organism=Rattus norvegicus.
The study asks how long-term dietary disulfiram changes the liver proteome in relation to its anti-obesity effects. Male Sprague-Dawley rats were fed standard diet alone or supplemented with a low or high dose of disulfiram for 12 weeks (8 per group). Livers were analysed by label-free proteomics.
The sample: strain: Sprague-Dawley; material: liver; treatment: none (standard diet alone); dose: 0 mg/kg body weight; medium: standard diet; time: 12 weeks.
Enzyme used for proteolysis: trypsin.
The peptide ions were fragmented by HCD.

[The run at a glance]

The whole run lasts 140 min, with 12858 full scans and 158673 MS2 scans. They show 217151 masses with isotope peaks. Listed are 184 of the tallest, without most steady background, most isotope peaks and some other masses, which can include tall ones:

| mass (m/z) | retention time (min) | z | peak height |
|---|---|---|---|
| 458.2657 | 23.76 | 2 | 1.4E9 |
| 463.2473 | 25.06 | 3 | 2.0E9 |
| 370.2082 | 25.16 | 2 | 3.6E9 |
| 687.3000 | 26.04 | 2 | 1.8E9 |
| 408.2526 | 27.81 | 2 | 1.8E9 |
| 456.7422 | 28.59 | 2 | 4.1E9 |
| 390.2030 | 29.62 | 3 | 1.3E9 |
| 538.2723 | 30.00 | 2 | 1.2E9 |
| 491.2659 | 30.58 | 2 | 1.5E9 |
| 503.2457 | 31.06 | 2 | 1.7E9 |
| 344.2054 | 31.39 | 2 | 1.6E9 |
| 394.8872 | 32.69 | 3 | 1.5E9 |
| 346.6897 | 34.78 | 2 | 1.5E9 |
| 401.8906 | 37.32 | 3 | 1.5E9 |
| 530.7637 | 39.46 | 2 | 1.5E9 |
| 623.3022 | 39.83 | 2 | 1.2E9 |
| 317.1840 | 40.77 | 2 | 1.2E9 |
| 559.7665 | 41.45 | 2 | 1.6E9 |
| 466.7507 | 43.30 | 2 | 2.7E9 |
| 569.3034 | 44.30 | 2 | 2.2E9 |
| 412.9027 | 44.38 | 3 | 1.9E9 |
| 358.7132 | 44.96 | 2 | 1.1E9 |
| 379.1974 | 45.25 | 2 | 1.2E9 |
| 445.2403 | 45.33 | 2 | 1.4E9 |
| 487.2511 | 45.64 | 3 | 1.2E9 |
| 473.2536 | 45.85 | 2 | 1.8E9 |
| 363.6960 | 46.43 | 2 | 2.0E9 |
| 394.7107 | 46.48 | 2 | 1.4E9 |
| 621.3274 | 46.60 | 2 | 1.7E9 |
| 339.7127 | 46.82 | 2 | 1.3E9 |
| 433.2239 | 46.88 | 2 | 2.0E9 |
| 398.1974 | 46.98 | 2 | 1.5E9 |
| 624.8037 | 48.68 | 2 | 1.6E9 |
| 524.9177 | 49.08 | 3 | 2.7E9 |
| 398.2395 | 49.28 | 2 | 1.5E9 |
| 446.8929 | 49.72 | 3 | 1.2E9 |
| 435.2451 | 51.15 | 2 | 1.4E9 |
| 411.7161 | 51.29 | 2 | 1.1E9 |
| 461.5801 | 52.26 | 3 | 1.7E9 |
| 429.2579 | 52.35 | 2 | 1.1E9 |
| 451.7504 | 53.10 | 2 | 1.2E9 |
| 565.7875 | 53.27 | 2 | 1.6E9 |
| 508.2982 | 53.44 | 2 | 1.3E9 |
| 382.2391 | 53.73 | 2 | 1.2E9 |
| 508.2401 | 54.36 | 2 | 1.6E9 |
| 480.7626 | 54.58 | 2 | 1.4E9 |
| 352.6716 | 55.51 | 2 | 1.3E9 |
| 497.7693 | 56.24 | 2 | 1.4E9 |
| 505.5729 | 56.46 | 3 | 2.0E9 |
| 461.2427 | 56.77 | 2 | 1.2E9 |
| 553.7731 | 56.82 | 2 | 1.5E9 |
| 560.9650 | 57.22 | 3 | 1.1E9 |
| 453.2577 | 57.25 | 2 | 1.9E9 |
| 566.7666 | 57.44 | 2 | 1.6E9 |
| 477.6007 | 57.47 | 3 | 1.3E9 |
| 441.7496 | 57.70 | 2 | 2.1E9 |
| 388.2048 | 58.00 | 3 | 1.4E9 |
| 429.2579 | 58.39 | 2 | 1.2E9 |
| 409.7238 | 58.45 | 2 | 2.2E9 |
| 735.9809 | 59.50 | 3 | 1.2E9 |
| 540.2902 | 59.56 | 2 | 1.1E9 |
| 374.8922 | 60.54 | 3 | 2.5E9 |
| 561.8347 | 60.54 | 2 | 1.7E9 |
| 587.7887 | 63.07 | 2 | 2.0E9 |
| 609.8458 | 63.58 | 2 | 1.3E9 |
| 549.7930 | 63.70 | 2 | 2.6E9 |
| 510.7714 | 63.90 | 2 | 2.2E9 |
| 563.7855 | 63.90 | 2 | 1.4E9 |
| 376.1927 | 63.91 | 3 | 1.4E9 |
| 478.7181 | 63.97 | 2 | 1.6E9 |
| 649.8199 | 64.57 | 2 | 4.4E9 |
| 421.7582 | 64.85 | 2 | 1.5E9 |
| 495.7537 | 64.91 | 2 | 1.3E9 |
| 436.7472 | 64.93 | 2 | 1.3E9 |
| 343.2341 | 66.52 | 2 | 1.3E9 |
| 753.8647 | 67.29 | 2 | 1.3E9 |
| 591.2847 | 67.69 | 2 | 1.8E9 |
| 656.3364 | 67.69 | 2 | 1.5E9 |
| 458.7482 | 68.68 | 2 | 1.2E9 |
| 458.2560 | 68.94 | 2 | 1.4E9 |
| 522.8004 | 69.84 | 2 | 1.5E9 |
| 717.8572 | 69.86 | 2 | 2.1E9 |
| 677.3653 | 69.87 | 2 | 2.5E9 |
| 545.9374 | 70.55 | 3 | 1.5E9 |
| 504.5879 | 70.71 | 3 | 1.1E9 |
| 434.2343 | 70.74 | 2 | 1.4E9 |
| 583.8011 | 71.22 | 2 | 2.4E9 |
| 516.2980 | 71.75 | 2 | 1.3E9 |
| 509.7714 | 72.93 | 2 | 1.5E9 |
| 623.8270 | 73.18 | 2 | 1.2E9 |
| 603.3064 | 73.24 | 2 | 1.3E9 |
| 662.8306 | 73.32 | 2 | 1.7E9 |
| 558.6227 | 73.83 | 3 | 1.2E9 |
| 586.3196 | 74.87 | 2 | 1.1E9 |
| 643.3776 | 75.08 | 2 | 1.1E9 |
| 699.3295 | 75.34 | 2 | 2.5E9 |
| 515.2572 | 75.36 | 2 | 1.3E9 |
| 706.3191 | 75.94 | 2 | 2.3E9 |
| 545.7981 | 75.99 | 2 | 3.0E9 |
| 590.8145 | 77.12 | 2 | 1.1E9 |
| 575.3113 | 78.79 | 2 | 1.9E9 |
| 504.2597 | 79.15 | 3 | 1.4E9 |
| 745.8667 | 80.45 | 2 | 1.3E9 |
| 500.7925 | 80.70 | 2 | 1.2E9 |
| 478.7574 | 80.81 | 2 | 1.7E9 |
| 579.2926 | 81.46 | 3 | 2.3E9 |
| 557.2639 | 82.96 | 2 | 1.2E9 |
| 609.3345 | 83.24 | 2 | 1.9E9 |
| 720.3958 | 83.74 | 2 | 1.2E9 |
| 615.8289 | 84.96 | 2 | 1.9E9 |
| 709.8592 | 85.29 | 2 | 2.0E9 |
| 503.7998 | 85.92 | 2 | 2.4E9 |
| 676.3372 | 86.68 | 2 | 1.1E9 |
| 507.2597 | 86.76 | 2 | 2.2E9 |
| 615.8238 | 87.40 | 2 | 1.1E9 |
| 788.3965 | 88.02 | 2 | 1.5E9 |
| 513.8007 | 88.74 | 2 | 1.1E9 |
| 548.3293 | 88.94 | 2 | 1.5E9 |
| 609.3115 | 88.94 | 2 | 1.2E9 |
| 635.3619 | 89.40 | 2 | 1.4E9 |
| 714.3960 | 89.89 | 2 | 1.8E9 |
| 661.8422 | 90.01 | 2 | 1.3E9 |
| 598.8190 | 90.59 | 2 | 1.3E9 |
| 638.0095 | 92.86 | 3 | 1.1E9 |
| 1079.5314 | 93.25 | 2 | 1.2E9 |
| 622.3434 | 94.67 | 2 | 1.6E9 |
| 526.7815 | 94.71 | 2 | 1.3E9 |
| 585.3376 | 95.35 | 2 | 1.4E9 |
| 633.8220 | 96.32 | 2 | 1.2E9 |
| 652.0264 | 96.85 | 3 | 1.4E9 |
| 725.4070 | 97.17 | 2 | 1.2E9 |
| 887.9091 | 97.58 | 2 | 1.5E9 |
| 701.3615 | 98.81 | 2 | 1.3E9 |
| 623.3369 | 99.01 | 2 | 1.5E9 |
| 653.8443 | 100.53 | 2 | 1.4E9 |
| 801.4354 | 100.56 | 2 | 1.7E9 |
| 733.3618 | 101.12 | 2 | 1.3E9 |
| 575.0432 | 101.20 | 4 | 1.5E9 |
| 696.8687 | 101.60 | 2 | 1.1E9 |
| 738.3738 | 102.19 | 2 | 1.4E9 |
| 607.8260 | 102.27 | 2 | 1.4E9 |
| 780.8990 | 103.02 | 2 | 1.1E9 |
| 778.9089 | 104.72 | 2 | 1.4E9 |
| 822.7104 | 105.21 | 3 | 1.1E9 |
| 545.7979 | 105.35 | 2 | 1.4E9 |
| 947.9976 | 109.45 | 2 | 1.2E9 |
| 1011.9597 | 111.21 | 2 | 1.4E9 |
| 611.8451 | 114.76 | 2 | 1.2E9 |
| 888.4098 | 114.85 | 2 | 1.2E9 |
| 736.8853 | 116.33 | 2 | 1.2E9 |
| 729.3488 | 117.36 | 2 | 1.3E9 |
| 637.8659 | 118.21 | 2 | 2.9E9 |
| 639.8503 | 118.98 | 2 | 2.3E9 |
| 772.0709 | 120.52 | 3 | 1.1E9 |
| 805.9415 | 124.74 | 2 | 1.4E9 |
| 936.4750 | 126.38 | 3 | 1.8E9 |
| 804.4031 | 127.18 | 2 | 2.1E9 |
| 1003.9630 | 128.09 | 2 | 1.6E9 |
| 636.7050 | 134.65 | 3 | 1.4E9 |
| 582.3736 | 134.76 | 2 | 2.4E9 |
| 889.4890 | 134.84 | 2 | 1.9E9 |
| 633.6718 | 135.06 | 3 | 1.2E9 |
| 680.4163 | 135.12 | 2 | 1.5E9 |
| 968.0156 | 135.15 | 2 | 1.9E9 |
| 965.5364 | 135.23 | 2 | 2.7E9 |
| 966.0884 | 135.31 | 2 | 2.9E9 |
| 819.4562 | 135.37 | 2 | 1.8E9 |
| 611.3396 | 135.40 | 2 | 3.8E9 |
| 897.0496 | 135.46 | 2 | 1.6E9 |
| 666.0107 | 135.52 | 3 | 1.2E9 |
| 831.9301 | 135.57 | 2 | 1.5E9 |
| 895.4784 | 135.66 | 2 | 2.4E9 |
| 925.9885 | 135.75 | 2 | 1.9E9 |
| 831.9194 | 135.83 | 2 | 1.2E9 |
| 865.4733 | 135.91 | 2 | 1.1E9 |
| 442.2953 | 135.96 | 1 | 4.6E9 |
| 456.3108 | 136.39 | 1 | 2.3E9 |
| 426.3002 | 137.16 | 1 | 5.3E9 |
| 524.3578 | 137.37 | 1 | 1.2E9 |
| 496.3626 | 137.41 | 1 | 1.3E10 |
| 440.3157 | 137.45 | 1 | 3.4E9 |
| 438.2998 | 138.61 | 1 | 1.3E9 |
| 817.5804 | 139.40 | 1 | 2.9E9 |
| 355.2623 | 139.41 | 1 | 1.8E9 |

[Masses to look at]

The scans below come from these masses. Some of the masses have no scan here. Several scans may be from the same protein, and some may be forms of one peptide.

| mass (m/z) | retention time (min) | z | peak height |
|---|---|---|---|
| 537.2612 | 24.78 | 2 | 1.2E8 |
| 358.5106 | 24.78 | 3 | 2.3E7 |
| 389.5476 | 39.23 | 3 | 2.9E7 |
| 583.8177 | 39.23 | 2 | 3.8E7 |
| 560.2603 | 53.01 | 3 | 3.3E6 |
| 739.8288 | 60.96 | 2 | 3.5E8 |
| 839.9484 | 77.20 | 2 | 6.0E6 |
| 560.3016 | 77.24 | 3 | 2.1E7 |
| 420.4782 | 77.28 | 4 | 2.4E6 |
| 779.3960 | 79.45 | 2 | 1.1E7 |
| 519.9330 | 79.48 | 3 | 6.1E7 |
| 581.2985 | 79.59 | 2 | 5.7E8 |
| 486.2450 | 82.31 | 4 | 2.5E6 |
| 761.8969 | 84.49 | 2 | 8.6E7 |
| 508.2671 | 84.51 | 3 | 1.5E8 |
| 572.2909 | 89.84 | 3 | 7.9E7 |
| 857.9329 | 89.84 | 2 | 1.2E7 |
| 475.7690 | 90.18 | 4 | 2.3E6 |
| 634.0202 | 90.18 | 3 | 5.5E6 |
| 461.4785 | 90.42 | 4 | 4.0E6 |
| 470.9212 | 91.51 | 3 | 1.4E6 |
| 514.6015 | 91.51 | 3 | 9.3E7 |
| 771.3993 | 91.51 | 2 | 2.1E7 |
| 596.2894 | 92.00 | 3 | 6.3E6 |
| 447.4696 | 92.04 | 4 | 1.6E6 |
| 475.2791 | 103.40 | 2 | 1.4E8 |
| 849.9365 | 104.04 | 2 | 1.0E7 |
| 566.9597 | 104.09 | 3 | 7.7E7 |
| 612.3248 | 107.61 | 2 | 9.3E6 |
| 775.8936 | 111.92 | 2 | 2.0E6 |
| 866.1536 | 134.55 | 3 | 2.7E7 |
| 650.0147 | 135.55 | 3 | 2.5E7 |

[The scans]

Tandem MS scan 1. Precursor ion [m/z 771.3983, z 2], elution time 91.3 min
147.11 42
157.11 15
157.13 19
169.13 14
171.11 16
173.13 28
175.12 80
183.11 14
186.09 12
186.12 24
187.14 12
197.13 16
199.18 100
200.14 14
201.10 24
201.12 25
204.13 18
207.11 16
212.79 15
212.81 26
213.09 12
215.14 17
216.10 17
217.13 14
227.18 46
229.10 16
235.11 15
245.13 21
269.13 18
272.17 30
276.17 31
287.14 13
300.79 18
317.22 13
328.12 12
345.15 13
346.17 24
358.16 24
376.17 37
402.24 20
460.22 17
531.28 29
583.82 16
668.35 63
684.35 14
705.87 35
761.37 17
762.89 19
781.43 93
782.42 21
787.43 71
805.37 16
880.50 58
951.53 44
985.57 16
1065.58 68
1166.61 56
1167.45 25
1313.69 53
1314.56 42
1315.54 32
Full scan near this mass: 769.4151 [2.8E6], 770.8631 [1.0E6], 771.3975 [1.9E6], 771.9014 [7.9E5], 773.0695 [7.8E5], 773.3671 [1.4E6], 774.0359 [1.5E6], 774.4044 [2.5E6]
Shortlist:
* MPFTNAVIHEVQR (99%)
Protein: Cytochrome P450 2D26 (Cyp2d26, P10634) (or a close relative)
Fragment matches: 157.11 is y1-H2O | 171.11 is int. AV | 175.12 is y1 | 186.09 is int. NA | 201.10 is a2 | 216.10 is int. TN | 217.13 is int. PF-CO | 229.10 is b2 | 245.13 is int. PF | 269.13 is int. TNA-H2O | 287.14 is int. TNA | 346.17 is int. PFT | 358.16 is b3-H2O | 376.17 is b3 | 402.24 is y3 | 460.22 is int. PFTN | 531.28 is y4 | 583.82 is y10++ | 668.35 is y5 | 684.35 is b12++ | 705.87 is y12++ | 761.37 is b7 | 762.89 is precursor-NH3++ | 781.43 is y6 | 880.50 is y7 | 951.53 is y8 | 1065.58 is y9 | 1166.61 is y10 | 1313.69 is y11

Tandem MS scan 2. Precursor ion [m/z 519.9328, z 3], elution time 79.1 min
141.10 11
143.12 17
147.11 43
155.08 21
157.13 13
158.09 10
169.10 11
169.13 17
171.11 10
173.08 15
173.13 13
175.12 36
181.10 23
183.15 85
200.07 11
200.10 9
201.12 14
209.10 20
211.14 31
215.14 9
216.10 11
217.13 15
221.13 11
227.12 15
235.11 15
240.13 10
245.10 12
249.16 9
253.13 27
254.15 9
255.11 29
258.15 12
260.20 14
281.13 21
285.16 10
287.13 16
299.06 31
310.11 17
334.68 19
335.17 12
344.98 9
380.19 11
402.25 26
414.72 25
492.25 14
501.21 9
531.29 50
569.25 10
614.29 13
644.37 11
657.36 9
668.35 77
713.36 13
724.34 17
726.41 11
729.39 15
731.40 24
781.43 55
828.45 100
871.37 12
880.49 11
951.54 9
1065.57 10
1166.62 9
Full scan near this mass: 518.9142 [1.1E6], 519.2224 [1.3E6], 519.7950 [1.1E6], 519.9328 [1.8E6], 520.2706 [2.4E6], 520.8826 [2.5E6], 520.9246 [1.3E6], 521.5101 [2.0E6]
Compared with scan 1, this peptide measures about 15.99 Da heavier. The peaks in common include scan 1's y1, y3, y4, y5, y6, y8 and y9. Shifted by that mass: that scan's b2 to 245.10.
Shortlist:
* M(ox)PFTNAVIHEVQR (99%)
Protein: Cytochrome P450 2D26 (Cyp2d26, P10634) (or a close relative)
Fragment matches: 158.09 is y1-NH3 | 175.12 is y1 | 181.10 is b2-CH4SO | 245.10 is b2 | 285.16 is int. NAV | 287.13 is int. TNA | 334.68 is y5++ | 380.19 is int. IHE | 402.25 is y3 | 531.29 is y4 | 614.29 is b6-CH4SO | 668.35 is y5 | 713.36 is b7-CH4SO | 781.43 is y6 | 951.54 is y8 | 1065.57 is y9

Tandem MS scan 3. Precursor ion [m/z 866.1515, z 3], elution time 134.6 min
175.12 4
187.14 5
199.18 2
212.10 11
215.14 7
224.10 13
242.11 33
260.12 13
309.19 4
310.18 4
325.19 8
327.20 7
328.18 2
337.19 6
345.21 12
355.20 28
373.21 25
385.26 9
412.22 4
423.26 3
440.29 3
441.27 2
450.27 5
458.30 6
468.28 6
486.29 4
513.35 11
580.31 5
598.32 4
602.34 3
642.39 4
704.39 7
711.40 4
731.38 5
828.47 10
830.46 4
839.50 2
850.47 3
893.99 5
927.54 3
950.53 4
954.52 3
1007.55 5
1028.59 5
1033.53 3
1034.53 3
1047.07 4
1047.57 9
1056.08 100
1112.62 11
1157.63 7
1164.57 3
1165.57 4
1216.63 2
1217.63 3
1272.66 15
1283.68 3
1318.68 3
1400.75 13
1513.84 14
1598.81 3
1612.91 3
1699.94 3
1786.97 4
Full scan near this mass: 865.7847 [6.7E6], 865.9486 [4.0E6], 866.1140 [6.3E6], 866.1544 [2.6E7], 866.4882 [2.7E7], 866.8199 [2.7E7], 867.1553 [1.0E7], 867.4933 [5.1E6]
Shortlist:
* GTTLIPNLSSVLKDETVWEKPLR (99%)
Protein: Cytochrome P450 2D26 (Cyp2d26, P10634) (or a close relative)
Fragment matches: 175.12 is y1 | 187.14 is int. TL-CO | 212.10 is int. PN | 215.14 is int. TL | 242.11 is b3-H2O | 260.12 is b3 | 325.19 is int. IPN | 345.21 is a4 | 355.20 is b4-H2O | 373.21 is b4 | 385.26 is y3 | 412.22 is int. PNLS | 458.30 is a5 | 468.28 is b5-H2O | 486.29 is b5 | 513.35 is y4 | 598.32 is int. PNLSSV | 642.39 is y5 | 711.40 is b14-H2O++ | 828.47 is y6 | 850.47 is y14++ | 893.99 is y15++ | 927.54 is y7 | 950.53 is y16++ | 1007.55 is y17++ | 1028.59 is y8 | 1047.07 is y18-H2O++ | 1047.57 is y18-NH3++ | 1056.08 is y18++ | 1112.62 is y19++ | 1157.63 is y9 | 1272.66 is y10 | 1400.75 is y11 | 1513.84 is y12 | 1612.91 is y13 | 1699.94 is y14 | 1786.97 is y15

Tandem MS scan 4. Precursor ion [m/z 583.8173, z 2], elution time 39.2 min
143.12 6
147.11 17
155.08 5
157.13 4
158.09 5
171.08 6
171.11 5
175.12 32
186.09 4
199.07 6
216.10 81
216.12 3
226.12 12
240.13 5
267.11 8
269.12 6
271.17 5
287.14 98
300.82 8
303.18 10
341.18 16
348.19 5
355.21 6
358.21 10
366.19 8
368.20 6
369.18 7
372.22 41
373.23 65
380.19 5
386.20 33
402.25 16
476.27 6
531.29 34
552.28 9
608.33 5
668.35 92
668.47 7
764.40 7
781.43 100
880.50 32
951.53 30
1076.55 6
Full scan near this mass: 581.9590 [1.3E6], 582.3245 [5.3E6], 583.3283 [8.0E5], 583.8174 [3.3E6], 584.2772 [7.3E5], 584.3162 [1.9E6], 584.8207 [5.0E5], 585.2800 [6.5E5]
Against scan 1, the neutral mass is about 375.16 Da lighter. Shared peaks include that scan's y1, y3, y4, y5, y6, y7 and y8. Shifted by that mass: that scan's b7 to 386.20 (b4 here).
Shortlist:
* TNAVIHEVQR (99%)
Protein: Cytochrome P450 2D26 (Cyp2d26, P10634) (or a close relative)
Fragment matches: 143.12 is int. AV-CO | 158.09 is y1-NH3 | 171.11 is int. AV | 175.12 is y1 | 186.09 is int. NA | 199.07 is b2-NH3 | 216.10 is b2 | 267.11 is int. HE | 269.12 is b3-H2O | 287.14 is b3 | 303.18 is y2 | 368.20 is b4-H2O | 369.18 is b4-NH3 | 380.19 is int. IHE | 386.20 is b4 | 402.25 is y3 | 476.27 is y8++ | 531.29 is y4 | 668.35 is y5 | 764.40 is y6-NH3 | 781.43 is y6 | 880.50 is y7 | 951.53 is y8

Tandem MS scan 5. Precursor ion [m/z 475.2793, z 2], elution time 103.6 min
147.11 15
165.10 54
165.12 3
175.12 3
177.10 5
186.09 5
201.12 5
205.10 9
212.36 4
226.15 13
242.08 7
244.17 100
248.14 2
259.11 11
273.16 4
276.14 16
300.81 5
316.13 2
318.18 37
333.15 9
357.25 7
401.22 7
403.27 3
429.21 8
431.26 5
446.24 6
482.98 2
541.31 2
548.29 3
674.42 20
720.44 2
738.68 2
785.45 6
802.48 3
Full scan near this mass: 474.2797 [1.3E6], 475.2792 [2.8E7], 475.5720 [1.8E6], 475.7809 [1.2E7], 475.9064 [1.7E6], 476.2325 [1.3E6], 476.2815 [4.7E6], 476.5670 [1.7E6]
Shortlist:
* FQGFLIPK (99%)
Protein: Cytochrome P450 2D26 (Cyp2d26, P10634)
Fragment matches: 147.11 is y1 | 177.10 is int. GF-CO | 205.10 is int. GF | 226.15 is y2-H2O | 244.17 is y2 | 248.14 is a2 | 259.11 is b2-NH3 | 276.14 is b2 | 316.13 is b3-NH3 | 318.18 is int. GFL | 333.15 is b3 | 357.25 is y3 | 431.26 is int. GFLI | 446.24 is int. QGFL | 674.42 is y6 | 785.45 is b7-H2O | 802.48 is y7

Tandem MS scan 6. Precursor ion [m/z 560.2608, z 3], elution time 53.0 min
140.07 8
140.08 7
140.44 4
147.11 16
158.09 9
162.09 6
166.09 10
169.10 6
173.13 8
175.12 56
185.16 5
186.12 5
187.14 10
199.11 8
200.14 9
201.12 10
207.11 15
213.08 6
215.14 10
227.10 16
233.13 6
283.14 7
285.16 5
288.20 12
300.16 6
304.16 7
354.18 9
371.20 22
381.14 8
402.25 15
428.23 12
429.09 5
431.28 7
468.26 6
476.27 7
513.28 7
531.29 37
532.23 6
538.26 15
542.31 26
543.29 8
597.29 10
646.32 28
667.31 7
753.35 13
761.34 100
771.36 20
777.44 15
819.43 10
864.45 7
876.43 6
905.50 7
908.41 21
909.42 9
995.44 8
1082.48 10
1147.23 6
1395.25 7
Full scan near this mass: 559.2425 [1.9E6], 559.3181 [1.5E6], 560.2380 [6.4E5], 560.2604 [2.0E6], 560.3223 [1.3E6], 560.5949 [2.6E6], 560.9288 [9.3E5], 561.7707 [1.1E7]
Shortlist:
* AKGNPESSFN(deam)DENLR (99%)
Protein: Cytochrome P450 2D26 (Cyp2d26, P10634) (or a close relative)
Fragment matches: 158.09 is y1-NH3 | 175.12 is y1 | 186.12 is int. KG | 199.11 is int. PE-CO | 200.14 is b2 | 227.10 is int. PE | 288.20 is y2 | 354.18 is b4-NH3 | 371.20 is b4 | 402.25 is y3 | 468.26 is b5 | 513.28 is y4-H2O | 531.29 is y4 | 597.29 is b6 | 646.32 is y5 | 753.35 is b8-H2O | 761.34 is y6 | 771.36 is b8 | 908.41 is y7 | 995.44 is y8 | 1082.48 is y9

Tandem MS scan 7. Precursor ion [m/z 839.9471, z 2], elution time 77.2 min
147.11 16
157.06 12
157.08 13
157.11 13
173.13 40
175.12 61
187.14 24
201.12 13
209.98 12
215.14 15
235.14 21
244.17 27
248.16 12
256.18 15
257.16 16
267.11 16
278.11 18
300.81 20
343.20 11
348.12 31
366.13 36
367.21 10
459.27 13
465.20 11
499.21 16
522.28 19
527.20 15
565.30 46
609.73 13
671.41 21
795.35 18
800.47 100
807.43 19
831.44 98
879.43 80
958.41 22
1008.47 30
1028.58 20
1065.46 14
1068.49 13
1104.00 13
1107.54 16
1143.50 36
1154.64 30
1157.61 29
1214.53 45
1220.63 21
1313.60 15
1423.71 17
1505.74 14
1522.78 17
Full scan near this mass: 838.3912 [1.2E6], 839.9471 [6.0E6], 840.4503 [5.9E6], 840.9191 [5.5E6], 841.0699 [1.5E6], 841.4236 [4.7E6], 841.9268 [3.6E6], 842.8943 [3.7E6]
Shortlist:
* RVHEEIDEVIGQVR (99%)
Protein: Cytochrome P450 2D26 (Cyp2d26, P10634)
Fragment matches: 157.11 is y1-H2O | 175.12 is y1 | 256.18 is b2 | 257.16 is y2-NH3 | 267.11 is int. HE | 459.27 is y4 | 522.28 is b4 | 671.41 is y6 | 800.47 is y7 | 831.44 is precursor-NH3++ | 879.43 is b7 | 1008.47 is b8 | 1028.58 is y9 | 1107.54 is b9 | 1157.61 is y10 | 1220.63 is b10 | 1423.71 is y12 | 1522.78 is y13

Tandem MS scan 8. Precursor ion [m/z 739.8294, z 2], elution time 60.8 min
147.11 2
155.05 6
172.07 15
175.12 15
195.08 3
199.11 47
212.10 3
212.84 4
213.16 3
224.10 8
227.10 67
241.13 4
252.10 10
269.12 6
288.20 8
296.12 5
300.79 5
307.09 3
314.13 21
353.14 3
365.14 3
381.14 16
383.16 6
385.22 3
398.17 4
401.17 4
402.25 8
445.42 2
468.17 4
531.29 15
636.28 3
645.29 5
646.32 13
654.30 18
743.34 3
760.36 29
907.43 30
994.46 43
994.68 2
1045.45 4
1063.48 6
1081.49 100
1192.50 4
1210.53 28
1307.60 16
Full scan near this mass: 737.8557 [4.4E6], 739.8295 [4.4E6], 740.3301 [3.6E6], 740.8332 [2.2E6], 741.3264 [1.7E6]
Compared with scan 6, the neutral mass is about 200.12 Da lighter. The peaks in common include scan 6's y1, y2, y3, y4 and y5.
Shortlist:
* GNPESSFNDENLR (99%)
Protein: Cytochrome P450 2D26 (Cyp2d26, P10634) (or a close relative)
Fragment matches: 155.05 is b2-NH3 | 172.07 is b2 | 175.12 is y1 | 199.11 is int. PE-CO | 212.10 is int. NP | 227.10 is int. PE | 241.13 is a3 | 252.10 is b3-NH3 | 269.12 is b3 | 288.20 is y2 | 296.12 is int. PES-H2O | 314.13 is int. PES | 381.14 is b4-NH3 | 385.22 is y3-NH3 | 398.17 is b4 | 401.17 is int. PESS | 402.25 is y3 | 468.17 is b5-NH3 | 531.29 is y4 | 645.29 is y11-H2O++ | 646.32 is y5 | 654.30 is y11++ | 760.36 is y6 | 907.43 is y7 | 994.46 is y8 | 1063.48 is y9-H2O | 1081.49 is y9 | 1210.53 is y10

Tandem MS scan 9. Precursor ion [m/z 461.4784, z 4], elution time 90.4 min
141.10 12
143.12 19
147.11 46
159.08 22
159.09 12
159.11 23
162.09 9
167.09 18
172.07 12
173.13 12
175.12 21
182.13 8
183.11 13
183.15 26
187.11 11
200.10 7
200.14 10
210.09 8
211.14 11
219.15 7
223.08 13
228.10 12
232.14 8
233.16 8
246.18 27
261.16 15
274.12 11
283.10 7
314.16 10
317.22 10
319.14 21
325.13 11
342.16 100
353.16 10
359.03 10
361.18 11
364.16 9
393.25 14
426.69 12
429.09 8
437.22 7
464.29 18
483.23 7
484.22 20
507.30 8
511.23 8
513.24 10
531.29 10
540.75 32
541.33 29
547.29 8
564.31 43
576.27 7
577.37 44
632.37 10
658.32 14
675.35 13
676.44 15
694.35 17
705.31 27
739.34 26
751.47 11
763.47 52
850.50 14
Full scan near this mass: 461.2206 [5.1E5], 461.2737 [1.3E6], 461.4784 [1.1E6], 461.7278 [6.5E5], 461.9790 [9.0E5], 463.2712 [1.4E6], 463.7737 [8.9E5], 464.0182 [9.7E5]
Shortlist:
* FH(cam)PEHFLDAQGNFVK (55%)
* (cam)-FHPEHFLDAQGNFVK (15%)
Protein: Cytochrome P450 2D26 (Cyp2d26, P10634) (or a close relative), if the peptide is right
Fragment matches (first sequence): 147.11 is y1 | 246.18 is y2 | 314.16 is a2 | 319.14 is int. GNF | 342.16 is b2 | 353.16 is b5++ | 361.18 is int. NFV | 364.16 is int. PEH | 393.25 is y3 | 426.69 is b6++ | 483.23 is b7++ | 484.22 is b12+++ | 507.30 is y4 | 511.23 is int. PEHF | 513.24 is int. HFLD | 540.75 is b8++ | 547.29 is y5-NH3 | 564.31 is y5 | 576.27 is b9++ | 675.35 is y6-NH3 | 705.31 is b5 | 739.34 is int. PEHFLD

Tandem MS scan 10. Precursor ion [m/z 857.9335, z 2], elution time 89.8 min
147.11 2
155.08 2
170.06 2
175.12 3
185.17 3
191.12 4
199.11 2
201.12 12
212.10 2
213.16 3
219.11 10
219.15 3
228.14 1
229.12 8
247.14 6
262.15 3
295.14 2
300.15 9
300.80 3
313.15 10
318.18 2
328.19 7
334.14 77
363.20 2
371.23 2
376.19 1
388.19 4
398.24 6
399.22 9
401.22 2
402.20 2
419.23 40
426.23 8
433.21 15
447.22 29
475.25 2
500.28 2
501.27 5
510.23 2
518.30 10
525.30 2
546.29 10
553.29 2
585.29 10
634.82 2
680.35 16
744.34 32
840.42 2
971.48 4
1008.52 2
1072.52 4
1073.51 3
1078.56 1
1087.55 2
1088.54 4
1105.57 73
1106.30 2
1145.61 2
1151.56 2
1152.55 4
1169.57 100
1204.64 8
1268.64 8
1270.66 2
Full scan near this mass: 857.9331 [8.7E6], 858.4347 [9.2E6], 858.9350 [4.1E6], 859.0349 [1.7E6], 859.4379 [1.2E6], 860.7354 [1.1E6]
Shortlist:
* FADIVPTNIPHM(ox)TSR (99%)
Protein: Cytochrome P450 2D26 (Cyp2d26, P10634)
Fragment matches: 175.12 is y1 | 185.17 is int. IV-CO | 191.12 is a2 | 199.11 is int. PT | 201.12 is int. DI-CO | 213.16 is int. IV | 219.11 is b2 | 228.14 is int. NI | 229.12 is int. DI | 262.15 is y2 | 295.14 is int. PTN-H2O | 300.15 is int. ADI | 313.15 is int. PTN | 328.19 is int. DIV | 334.14 is b3 | 363.20 is y3 | 399.22 is int. ADIV | 419.23 is a4 | 426.23 is int. PTNI | 447.22 is b4 | 510.23 is y4 | 518.30 is a5 | 546.29 is b5 | 553.29 is y10-CH4SO++ | 585.29 is y10++ | 634.82 is y11++ | 680.35 is y6-CH4SO | 744.34 is y6 | 840.42 is b8-H2O | 971.48 is y8 | 1008.52 is y9-CH4SO | 1072.52 is y9 | 1105.57 is y10-CH4SO | 1151.56 is y10-H2O | 1152.55 is y10-NH3 | 1169.57 is y10 | 1204.64 is y11-CH4SO | 1268.64 is y11

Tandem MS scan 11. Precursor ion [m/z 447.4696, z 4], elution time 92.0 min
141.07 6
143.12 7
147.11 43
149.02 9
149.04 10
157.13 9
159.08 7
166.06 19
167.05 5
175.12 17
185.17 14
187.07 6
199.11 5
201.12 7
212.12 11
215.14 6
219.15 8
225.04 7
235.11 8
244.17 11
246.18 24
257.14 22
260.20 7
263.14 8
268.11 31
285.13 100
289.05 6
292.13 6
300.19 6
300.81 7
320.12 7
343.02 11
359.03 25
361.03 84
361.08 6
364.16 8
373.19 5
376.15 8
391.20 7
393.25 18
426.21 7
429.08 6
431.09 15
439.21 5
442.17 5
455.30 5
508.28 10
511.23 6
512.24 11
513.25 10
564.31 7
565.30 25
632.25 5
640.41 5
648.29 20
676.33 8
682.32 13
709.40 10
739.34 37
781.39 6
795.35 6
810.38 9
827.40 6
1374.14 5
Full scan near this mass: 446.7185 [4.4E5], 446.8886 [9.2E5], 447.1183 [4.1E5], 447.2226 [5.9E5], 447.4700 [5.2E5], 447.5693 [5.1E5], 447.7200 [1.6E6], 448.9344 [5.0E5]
Shortlist:
* FHPEHFLDAQGN(deam)FVK (99%)
Protein: Cytochrome P450 2D26 (Cyp2d26, P10634) (or a close relative)
Fragment matches: 147.11 is y1 | 246.18 is y2 | 257.14 is a2 | 285.13 is b2 | 320.12 is int. GN(deam)F | 364.16 is int. HPE | 393.25 is y3 | 426.21 is y11+++ | 508.28 is y4 | 511.23 is b4 | 512.24 is b8++ | 513.25 is int. HFLD | 565.30 is y5 | 648.29 is b5 | 676.33 is y6-NH3 | 739.34 is int. PEHFLD | 795.35 is b6

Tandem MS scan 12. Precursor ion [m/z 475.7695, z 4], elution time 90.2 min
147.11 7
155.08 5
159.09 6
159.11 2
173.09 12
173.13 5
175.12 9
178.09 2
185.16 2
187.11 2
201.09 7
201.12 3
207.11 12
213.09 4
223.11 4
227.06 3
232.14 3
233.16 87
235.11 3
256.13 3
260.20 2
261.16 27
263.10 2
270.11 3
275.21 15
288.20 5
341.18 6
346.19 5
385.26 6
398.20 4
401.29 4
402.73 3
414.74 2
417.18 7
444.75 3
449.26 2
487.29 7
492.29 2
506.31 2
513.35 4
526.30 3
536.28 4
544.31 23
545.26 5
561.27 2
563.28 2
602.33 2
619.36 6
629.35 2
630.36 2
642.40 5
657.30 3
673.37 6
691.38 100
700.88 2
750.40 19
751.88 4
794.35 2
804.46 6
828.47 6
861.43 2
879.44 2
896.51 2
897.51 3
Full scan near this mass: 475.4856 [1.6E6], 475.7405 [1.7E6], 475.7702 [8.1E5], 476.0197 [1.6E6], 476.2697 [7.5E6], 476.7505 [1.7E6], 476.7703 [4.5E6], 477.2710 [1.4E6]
Compared with scan 3, this peptide measures about 696.38 Da lighter. The peaks in common include scan 3's y1, y3, y4, y5 and y6.
Shortlist:
* LSSVLKDETVWEKPLR (90%)
Protein: Cytochrome P450 2D26 (Cyp2d26, P10634) (or a close relative)
Fragment matches: 159.09 is imm W | 173.13 is a2 | 175.12 is y1 | 201.12 is b2 | 288.20 is y2 | 385.26 is y3 | 414.74 is y6++ | 513.35 is y4 | 642.40 is y5 | 700.88 is y11++ | 828.47 is y6

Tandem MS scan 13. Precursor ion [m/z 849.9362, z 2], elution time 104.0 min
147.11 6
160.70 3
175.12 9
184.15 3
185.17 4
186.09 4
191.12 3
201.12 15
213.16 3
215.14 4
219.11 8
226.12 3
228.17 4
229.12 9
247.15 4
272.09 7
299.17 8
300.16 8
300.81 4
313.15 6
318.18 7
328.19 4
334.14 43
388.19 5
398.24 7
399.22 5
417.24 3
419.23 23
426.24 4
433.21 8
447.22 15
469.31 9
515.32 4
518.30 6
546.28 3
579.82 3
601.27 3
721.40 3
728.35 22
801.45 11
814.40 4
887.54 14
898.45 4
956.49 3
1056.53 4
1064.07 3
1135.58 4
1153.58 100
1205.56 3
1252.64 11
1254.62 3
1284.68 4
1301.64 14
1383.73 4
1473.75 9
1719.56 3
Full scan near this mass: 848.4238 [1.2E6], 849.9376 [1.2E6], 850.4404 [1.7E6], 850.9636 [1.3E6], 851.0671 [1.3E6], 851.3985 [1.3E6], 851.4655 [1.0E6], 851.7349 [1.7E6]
Against scan 10, the neutral mass is about 15.99 Da lighter. Shared peaks include that scan's b2, b3, b4 and y1. Moved by the same mass: that scan's y6 to 728.35, y9 to 1056.53, y10 to 1153.58, y11 to 1252.64.
Shortlist:
* FADIVPTNIPHMTSR (99%)
Protein: Cytochrome P450 2D26 (Cyp2d26, P10634)
Fragment matches: 175.12 is y1 | 185.17 is int. IV-CO | 191.12 is a2 | 201.12 is int. DI-CO | 213.16 is int. IV | 219.11 is b2 | 229.12 is int. DI | 300.16 is int. ADI | 313.15 is int. PTN | 328.19 is int. DIV | 334.14 is b3 | 399.22 is int. ADIV | 419.23 is a4 | 447.22 is b4 | 728.35 is y6 | 1056.53 is y9 | 1153.58 is y10 | 1252.64 is y11

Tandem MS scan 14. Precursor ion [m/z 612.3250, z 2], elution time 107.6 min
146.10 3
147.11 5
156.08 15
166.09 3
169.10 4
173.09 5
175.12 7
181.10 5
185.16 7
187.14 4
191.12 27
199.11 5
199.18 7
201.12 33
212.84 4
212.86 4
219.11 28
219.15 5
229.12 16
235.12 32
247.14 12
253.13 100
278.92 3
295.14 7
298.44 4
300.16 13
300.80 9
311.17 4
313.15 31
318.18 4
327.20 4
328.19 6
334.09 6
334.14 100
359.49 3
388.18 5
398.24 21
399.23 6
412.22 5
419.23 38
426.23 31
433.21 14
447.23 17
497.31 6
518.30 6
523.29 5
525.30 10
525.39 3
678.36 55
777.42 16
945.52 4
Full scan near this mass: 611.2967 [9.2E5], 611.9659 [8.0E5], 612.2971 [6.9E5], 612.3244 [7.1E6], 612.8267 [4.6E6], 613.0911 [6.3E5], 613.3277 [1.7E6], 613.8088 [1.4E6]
Compared with scan 13, the neutral mass is about 475.22 Da lighter. The peaks in common include that scan's b2, b3 and b4. Moved by the same mass: that scan's y6 to 253.13 (y2 here), y10 to 678.36 (y6 here), y11 to 777.42 (y7 here).
Shortlist:
* FADIVPTNIPH (99%)
Protein: Cytochrome P450 2D26 (Cyp2d26, P10634)
Fragment matches: 156.08 is y1 | 181.10 is int. PT-H2O | 191.12 is a2 | 199.11 is int. PT | 201.12 is int. DI-CO | 219.11 is b2 | 229.12 is int. DI | 235.12 is y2-H2O | 253.13 is y2 | 295.14 is int. PTN-H2O | 300.16 is int. ADI | 313.15 is int. PTN | 328.19 is int. DIV | 334.14 is b3 | 412.22 is int. VPTN | 419.23 is a4 | 426.23 is int. PTNI | 447.23 is b4 | 678.36 is y6 | 777.42 is y7

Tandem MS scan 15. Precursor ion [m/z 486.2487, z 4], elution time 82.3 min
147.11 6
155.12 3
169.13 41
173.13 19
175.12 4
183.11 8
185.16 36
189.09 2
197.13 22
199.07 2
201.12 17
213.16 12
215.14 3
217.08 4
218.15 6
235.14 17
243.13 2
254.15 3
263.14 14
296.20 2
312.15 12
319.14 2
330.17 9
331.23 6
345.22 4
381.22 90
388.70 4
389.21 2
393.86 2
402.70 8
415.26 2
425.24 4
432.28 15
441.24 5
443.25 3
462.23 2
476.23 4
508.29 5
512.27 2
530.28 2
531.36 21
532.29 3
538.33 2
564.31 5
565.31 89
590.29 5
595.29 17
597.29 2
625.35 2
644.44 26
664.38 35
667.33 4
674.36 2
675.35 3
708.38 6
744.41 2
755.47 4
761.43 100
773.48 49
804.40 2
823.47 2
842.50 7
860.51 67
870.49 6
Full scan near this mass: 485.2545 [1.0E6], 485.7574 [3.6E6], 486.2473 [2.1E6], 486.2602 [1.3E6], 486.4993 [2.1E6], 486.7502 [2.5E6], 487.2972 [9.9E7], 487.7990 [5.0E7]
Shortlist:
* RFHPEHFLDAQGNFVK (90%)
Protein: Cytochrome P450 2D26 (Cyp2d26, P10634) (or a close relative)
Fragment matches: 147.11 is y1 | 197.13 is y3++ | 254.15 is y4++ | 393.86 is b9+++ | 402.70 is b6++ | 441.24 is b3 | 476.23 is b7++ | 564.31 is y5 | 590.29 is b9++ | 667.33 is b5 | 675.35 is y6-NH3

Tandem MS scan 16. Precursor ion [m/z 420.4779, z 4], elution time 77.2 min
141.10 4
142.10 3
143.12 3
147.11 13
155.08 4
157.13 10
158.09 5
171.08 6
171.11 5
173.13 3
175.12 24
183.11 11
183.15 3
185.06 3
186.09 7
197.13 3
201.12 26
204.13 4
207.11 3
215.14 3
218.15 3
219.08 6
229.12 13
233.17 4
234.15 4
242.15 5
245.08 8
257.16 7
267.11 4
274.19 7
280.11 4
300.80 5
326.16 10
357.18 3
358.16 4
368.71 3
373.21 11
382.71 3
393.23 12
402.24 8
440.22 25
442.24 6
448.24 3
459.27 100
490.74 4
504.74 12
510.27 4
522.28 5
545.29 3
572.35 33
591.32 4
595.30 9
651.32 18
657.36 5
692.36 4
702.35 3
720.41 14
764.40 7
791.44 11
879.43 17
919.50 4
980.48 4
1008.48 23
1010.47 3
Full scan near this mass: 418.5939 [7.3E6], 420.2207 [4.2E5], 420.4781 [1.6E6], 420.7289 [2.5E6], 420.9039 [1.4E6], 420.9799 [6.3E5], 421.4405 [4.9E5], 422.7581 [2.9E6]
Same neutral mass as scan 7, at another charge and at about the same time. The peaks in common include scan 7's b4, b7, b8, y1 and y4.
Shortlist:
* RVHEEIDEVIGQVR (99%)
Protein: Cytochrome P450 2D26 (Cyp2d26, P10634)
Fragment matches: 143.12 is int. IG-CO | 158.09 is y1-NH3 | 171.11 is int. IG | 175.12 is y1 | 186.09 is int. GQ | 201.12 is int. ID-CO | 229.12 is int. ID | 245.08 is int. DE | 257.16 is y2-NH3 | 274.19 is y2 | 326.16 is b5++ | 358.16 is int. EID | 382.71 is b6++ | 393.23 is b3 | 402.24 is y3 | 440.22 is b7++ | 442.24 is y4-NH3 | 459.27 is y4 | 504.74 is b8++ | 522.28 is b4 | 572.35 is y5 | 651.32 is b5 | 764.40 is b6 | 879.43 is b7 | 980.48 is a8 | 1008.48 is b8

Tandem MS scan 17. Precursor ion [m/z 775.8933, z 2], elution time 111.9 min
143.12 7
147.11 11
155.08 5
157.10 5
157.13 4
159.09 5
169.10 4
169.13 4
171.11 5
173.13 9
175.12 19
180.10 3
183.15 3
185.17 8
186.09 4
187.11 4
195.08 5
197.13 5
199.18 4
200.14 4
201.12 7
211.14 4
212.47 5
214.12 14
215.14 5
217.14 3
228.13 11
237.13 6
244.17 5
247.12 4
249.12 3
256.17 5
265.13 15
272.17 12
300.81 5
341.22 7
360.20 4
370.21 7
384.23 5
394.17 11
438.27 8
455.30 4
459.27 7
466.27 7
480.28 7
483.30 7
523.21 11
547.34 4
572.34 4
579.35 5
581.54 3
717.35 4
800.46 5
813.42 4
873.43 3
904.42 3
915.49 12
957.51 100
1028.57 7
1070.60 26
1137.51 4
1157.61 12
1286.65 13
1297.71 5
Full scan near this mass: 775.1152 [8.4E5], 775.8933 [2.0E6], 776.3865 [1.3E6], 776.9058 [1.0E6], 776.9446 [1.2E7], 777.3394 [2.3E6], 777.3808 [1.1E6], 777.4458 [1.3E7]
Compared with scan 7, the neutral mass is about 128.11 Da lighter. Recurring here: scan 7's y1, y4, y7, y9 and y10. Shifted by that mass: scan 7's b4 to 394.17 (b3 here).
Shortlist:
* (fo)-VHEEIDEVIGQVR (85%)
Protein: Cytochrome P450 2D26 (Cyp2d26, P10634)
Fragment matches: 175.12 is y1 | 237.13 is a2 | 247.12 is b2-H2O | 265.13 is b2 | 394.17 is b3 | 459.27 is y4 | 523.21 is b4 | 572.34 is y5 | 800.46 is y7 | 915.49 is y8 | 1028.57 is y9 | 1157.61 is y10 | 1286.65 is y11

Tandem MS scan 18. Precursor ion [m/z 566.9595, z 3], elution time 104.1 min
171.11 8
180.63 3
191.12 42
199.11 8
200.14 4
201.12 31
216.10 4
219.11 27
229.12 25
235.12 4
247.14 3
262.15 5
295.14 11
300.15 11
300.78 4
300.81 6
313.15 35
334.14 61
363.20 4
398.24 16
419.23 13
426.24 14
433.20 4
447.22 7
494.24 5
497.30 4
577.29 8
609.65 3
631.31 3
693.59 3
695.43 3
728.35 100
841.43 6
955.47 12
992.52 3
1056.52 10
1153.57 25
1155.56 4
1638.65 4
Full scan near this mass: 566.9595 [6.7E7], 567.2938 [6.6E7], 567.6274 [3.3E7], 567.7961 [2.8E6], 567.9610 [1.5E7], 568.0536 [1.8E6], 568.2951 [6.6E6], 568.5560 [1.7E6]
The same neutral mass as scan 13, in a different charge state and at about the same time. Shared peaks include scan 13's b2, b3, b4, y6, y9 and y10.
Shortlist:
* FADIVPTNIPHMTSR (99%)
Protein: Cytochrome P450 2D26 (Cyp2d26, P10634)
Fragment matches: 171.11 is int. PT-CO | 191.12 is a2 | 199.11 is int. PT | 201.12 is int. DI-CO | 216.10 is int. TN | 219.11 is b2 | 229.12 is int. DI | 235.12 is int. PH | 262.15 is y2 | 295.14 is int. PTN-H2O | 300.15 is int. ADI | 313.15 is int. PTN | 334.14 is b3 | 363.20 is y3 | 419.23 is a4 | 426.24 is int. PTNI | 447.22 is b4 | 494.24 is y4 | 577.29 is y10++ | 631.31 is y5 | 728.35 is y6 | 841.43 is y7 | 955.47 is y8 | 1056.52 is y9 | 1153.57 is y10

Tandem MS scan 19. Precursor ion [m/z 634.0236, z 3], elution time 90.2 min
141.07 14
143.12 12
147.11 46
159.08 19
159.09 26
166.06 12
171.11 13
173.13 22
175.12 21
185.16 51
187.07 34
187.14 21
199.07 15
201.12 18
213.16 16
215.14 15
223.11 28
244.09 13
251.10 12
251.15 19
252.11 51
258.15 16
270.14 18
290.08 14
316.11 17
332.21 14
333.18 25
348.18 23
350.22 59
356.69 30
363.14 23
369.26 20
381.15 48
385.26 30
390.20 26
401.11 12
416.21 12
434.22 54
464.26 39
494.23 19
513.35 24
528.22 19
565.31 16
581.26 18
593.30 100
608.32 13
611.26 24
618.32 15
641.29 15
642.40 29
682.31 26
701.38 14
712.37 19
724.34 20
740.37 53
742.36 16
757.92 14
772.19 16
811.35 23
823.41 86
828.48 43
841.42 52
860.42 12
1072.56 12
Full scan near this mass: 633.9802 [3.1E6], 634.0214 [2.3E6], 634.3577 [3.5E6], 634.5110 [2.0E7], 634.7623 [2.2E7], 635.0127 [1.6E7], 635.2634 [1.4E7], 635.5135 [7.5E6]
The same neutral mass as scan 12, in a different charge state and at about the same time. The peaks in common include scan 12's b2, y1, y3, y4, y5 and y6.
Shortlist:
* LSSVLKDETVWEKPLR (85%)
Protein: Cytochrome P450 2D26 (Cyp2d26, P10634) (or a close relative)
Fragment matches: 159.09 is imm W | 173.13 is a2 | 175.12 is y1 | 201.12 is b2 | 270.14 is b3-H2O | 385.26 is y3 | 513.35 is y4 | 642.40 is y5 | 828.48 is y6

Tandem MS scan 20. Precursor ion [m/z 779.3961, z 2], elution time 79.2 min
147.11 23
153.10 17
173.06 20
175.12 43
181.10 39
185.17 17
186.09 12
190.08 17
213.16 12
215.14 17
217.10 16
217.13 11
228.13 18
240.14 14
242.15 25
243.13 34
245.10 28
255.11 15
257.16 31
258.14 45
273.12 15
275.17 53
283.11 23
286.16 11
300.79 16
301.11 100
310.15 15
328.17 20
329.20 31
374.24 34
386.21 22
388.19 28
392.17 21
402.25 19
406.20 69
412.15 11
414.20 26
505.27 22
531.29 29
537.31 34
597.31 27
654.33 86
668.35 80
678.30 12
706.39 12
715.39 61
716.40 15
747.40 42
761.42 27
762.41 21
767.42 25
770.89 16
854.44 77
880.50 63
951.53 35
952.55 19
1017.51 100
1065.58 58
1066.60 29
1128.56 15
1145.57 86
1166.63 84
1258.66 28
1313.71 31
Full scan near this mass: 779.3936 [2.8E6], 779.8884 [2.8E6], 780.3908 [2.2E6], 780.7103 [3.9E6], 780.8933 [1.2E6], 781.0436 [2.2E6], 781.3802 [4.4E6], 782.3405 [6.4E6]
Same neutral mass as scan 2, in a different charge state and at about the same time. The peaks in common include that scan's b2, y1, y3, y4, y5, y8 and y9.
Shortlist:
* M(ox)PFTNAVIHEVQR (98%)
Protein: Cytochrome P450 2D26 (Cyp2d26, P10634) (or a close relative)
Fragment matches: 175.12 is y1 | 181.10 is b2-CH4SO | 217.10 is a2 | 245.10 is b2 | 286.16 is y2-NH3 | 328.17 is b3-CH4SO | 392.17 is b3 | 402.25 is y3 | 531.29 is y4 | 668.35 is y5 | 678.30 is b6 | 747.40 is precursor-CH4SO++ | 770.89 is precursor-NH3++ | 880.50 is y7 | 951.53 is y8 | 1065.58 is y9 | 1166.63 is y10 | 1313.71 is y11

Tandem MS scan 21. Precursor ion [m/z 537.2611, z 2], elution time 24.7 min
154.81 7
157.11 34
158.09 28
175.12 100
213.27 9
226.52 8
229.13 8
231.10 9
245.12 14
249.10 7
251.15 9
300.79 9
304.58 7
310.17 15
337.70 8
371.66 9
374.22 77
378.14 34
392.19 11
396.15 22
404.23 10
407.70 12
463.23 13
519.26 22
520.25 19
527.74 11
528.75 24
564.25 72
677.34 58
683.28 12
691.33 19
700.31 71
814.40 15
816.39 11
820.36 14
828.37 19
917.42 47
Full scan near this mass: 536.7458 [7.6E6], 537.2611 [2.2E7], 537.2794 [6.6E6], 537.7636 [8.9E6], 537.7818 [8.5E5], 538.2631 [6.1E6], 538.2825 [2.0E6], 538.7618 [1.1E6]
Shortlist:
* RPEMADQAR (99%)
Protein: Cytochrome P450 2D26 (Cyp2d26, P10634) (or a close relative)
Fragment matches: 157.11 is y1-H2O | 158.09 is y1-NH3 | 175.12 is y1 | 229.13 is y2-NH3 | 245.12 is y4++ | 374.22 is y3 | 528.75 is precursor-NH3++ | 683.28 is b6-NH3 | 700.31 is b6 | 820.36 is y7 | 828.37 is b7 | 917.42 is y8

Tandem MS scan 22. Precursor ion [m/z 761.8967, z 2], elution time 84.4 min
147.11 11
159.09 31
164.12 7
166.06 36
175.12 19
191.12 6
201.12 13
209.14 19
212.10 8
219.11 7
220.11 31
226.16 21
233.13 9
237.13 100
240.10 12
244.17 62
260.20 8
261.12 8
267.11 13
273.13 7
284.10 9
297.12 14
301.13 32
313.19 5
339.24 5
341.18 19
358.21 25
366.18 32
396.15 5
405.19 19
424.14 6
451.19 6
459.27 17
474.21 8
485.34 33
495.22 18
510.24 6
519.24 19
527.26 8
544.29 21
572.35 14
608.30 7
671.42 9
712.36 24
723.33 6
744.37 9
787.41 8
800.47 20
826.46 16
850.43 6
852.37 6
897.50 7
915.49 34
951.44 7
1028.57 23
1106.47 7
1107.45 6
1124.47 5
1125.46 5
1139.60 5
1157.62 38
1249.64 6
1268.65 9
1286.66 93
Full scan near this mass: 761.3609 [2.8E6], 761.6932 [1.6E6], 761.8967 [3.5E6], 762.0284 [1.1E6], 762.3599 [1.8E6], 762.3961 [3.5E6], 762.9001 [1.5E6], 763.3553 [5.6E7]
Against scan 17, the neutral mass is about 27.99 Da lighter. Recurring here: scan 17's y1, y4, y5, y7, y8, y9, y10 and y11. Moved by the same mass: that scan's b2 to 237.13, b3 to 366.18, b4 to 495.22.
Shortlist:
* VHEEIDEVIGQVR (99%)
Protein: Cytochrome P450 2D26 (Cyp2d26, P10634)
Fragment matches: 175.12 is y1 | 209.14 is a2 | 237.13 is b2 | 267.11 is int. HE | 366.18 is b3 | 396.15 is int. HEE | 459.27 is y4 | 495.22 is b4 | 572.35 is y5 | 608.30 is b5 | 671.42 is y6 | 712.36 is y12++ | 723.33 is b6 | 800.47 is y7 | 852.37 is b7 | 915.49 is y8 | 951.44 is b8 | 1028.57 is y9 | 1139.60 is y10-H2O | 1157.62 is y10 | 1268.65 is y11-H2O | 1286.66 is y11

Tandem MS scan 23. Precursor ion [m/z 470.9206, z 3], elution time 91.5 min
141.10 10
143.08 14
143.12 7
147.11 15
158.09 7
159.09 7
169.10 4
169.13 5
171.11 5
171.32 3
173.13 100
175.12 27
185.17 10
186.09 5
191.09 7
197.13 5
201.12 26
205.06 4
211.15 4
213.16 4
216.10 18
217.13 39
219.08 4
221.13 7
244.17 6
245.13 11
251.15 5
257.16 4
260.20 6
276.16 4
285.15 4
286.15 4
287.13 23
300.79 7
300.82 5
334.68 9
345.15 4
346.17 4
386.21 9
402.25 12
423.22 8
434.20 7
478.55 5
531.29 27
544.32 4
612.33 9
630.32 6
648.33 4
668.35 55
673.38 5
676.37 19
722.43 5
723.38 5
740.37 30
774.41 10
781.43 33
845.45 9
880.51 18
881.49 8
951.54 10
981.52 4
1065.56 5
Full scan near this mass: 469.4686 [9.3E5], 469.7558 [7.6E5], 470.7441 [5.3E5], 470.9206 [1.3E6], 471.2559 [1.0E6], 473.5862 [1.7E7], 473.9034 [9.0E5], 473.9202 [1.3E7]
Relative to scan 1, the neutral mass is about 131.04 Da lighter. The two peak together, so the shorter may have broken off the longer in the ion source. Recurring here: that scan's y1, y3, y4, y5, y6, y7, y8 and y9. Moved by the same mass: that scan's b3 to 245.13 (b2 here), b7 to 630.32 (b6 here).
Shortlist:
* PFTNAVIHEVQR (99%)
Protein: Cytochrome P450 2D26 (Cyp2d26, P10634) (or a close relative)
Fragment matches: 158.09 is y1-NH3 | 175.12 is y1 | 217.13 is a2 | 245.13 is b2 | 285.15 is int. NAV | 286.15 is y2-NH3 | 287.13 is int. TNA | 334.68 is y5++ | 346.17 is b3 | 386.21 is int. TNAV | 402.25 is y3 | 434.20 is int. FTNA | 531.29 is y4 | 630.32 is b6 | 668.35 is y5 | 781.43 is y6 | 880.51 is y7 | 951.54 is y8 | 1065.56 is y9

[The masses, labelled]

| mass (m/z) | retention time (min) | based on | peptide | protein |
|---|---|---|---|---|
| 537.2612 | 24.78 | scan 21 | RPEMADQAR | Cyp2d26 (or a close relative) |
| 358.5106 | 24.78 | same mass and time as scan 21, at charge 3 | RPEMADQAR | Cyp2d26 (or a close relative) |
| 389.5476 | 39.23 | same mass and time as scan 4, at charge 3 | TNAVIHEVQR | Cyp2d26 (or a close relative) |
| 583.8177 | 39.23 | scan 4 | TNAVIHEVQR | Cyp2d26 (or a close relative) |
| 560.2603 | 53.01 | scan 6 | AKGNPESSFN(deam)DENLR | Cyp2d26 (or a close relative) |
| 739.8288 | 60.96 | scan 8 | GNPESSFNDENLR | Cyp2d26 (or a close relative) |
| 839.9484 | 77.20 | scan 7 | RVHEEIDEVIGQVR | Cyp2d26 |
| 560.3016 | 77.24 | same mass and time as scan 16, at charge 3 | RVHEEIDEVIGQVR | Cyp2d26 |
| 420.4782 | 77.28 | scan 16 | RVHEEIDEVIGQVR | Cyp2d26 |
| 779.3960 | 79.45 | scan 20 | M(ox)PFTNAVIHEVQR | Cyp2d26 (or a close relative) |
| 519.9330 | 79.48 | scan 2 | M(ox)PFTNAVIHEVQR | Cyp2d26 (or a close relative) |
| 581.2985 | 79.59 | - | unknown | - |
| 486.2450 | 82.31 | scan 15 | RFHPEHFLDAQGNFVK | Cyp2d26 (or a close relative) |
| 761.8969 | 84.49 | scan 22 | VHEEIDEVIGQVR | Cyp2d26 |
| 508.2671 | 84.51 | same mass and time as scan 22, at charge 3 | VHEEIDEVIGQVR | Cyp2d26 |
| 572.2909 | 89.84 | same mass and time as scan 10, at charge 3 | FADIVPTNIPHM(ox)TSR | Cyp2d26 |
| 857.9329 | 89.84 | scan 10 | FADIVPTNIPHM(ox)TSR | Cyp2d26 |
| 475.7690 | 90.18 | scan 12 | LSSVLKDETVWEKPLR | Cyp2d26 (or a close relative) |
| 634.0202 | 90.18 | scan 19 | LSSVLKDETVWEKPLR | Cyp2d26 (or a close relative) |
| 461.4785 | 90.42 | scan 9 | FH(cam)PEHFLDAQGNFVK (uncertain) | Cyp2d26 (or a close relative), if the peptide is right |
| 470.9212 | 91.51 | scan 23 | PFTNAVIHEVQR | Cyp2d26 (or a close relative) |
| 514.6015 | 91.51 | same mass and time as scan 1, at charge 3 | MPFTNAVIHEVQR | Cyp2d26 (or a close relative) |
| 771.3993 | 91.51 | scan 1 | MPFTNAVIHEVQR | Cyp2d26 (or a close relative) |
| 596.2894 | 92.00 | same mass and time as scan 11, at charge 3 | FHPEHFLDAQGN(deam)FVK | Cyp2d26 (or a close relative) |
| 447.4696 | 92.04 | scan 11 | FHPEHFLDAQGN(deam)FVK | Cyp2d26 (or a close relative) |
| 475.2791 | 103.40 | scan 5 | FQGFLIPK | Cyp2d26 |
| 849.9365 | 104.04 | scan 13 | FADIVPTNIPHMTSR | Cyp2d26 |
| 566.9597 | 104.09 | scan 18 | FADIVPTNIPHMTSR | Cyp2d26 |
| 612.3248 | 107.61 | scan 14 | FADIVPTNIPH | Cyp2d26 |
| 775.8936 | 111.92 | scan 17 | (fo)-VHEEIDEVIGQVR | Cyp2d26 |
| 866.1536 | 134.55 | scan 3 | GTTLIPNLSSVLKDETVWEKPLR | Cyp2d26 (or a close relative) |
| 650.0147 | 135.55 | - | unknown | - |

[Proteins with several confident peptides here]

- Scans 1, 2, 3, 4, 5, 6, 7, 8, 10, 11, 12, 13, 14, 15, 16, 17, 18, 19, 20, 21, 22 and 23: 15 peptides of Cytochrome P450 2D26 (Cyp2d26, P10634). These scans cover residues 285-299, 333-383 and 387-432 of its 500 residues. 10 of the peptides could also come from a close relative. Scan 9 may belong here too.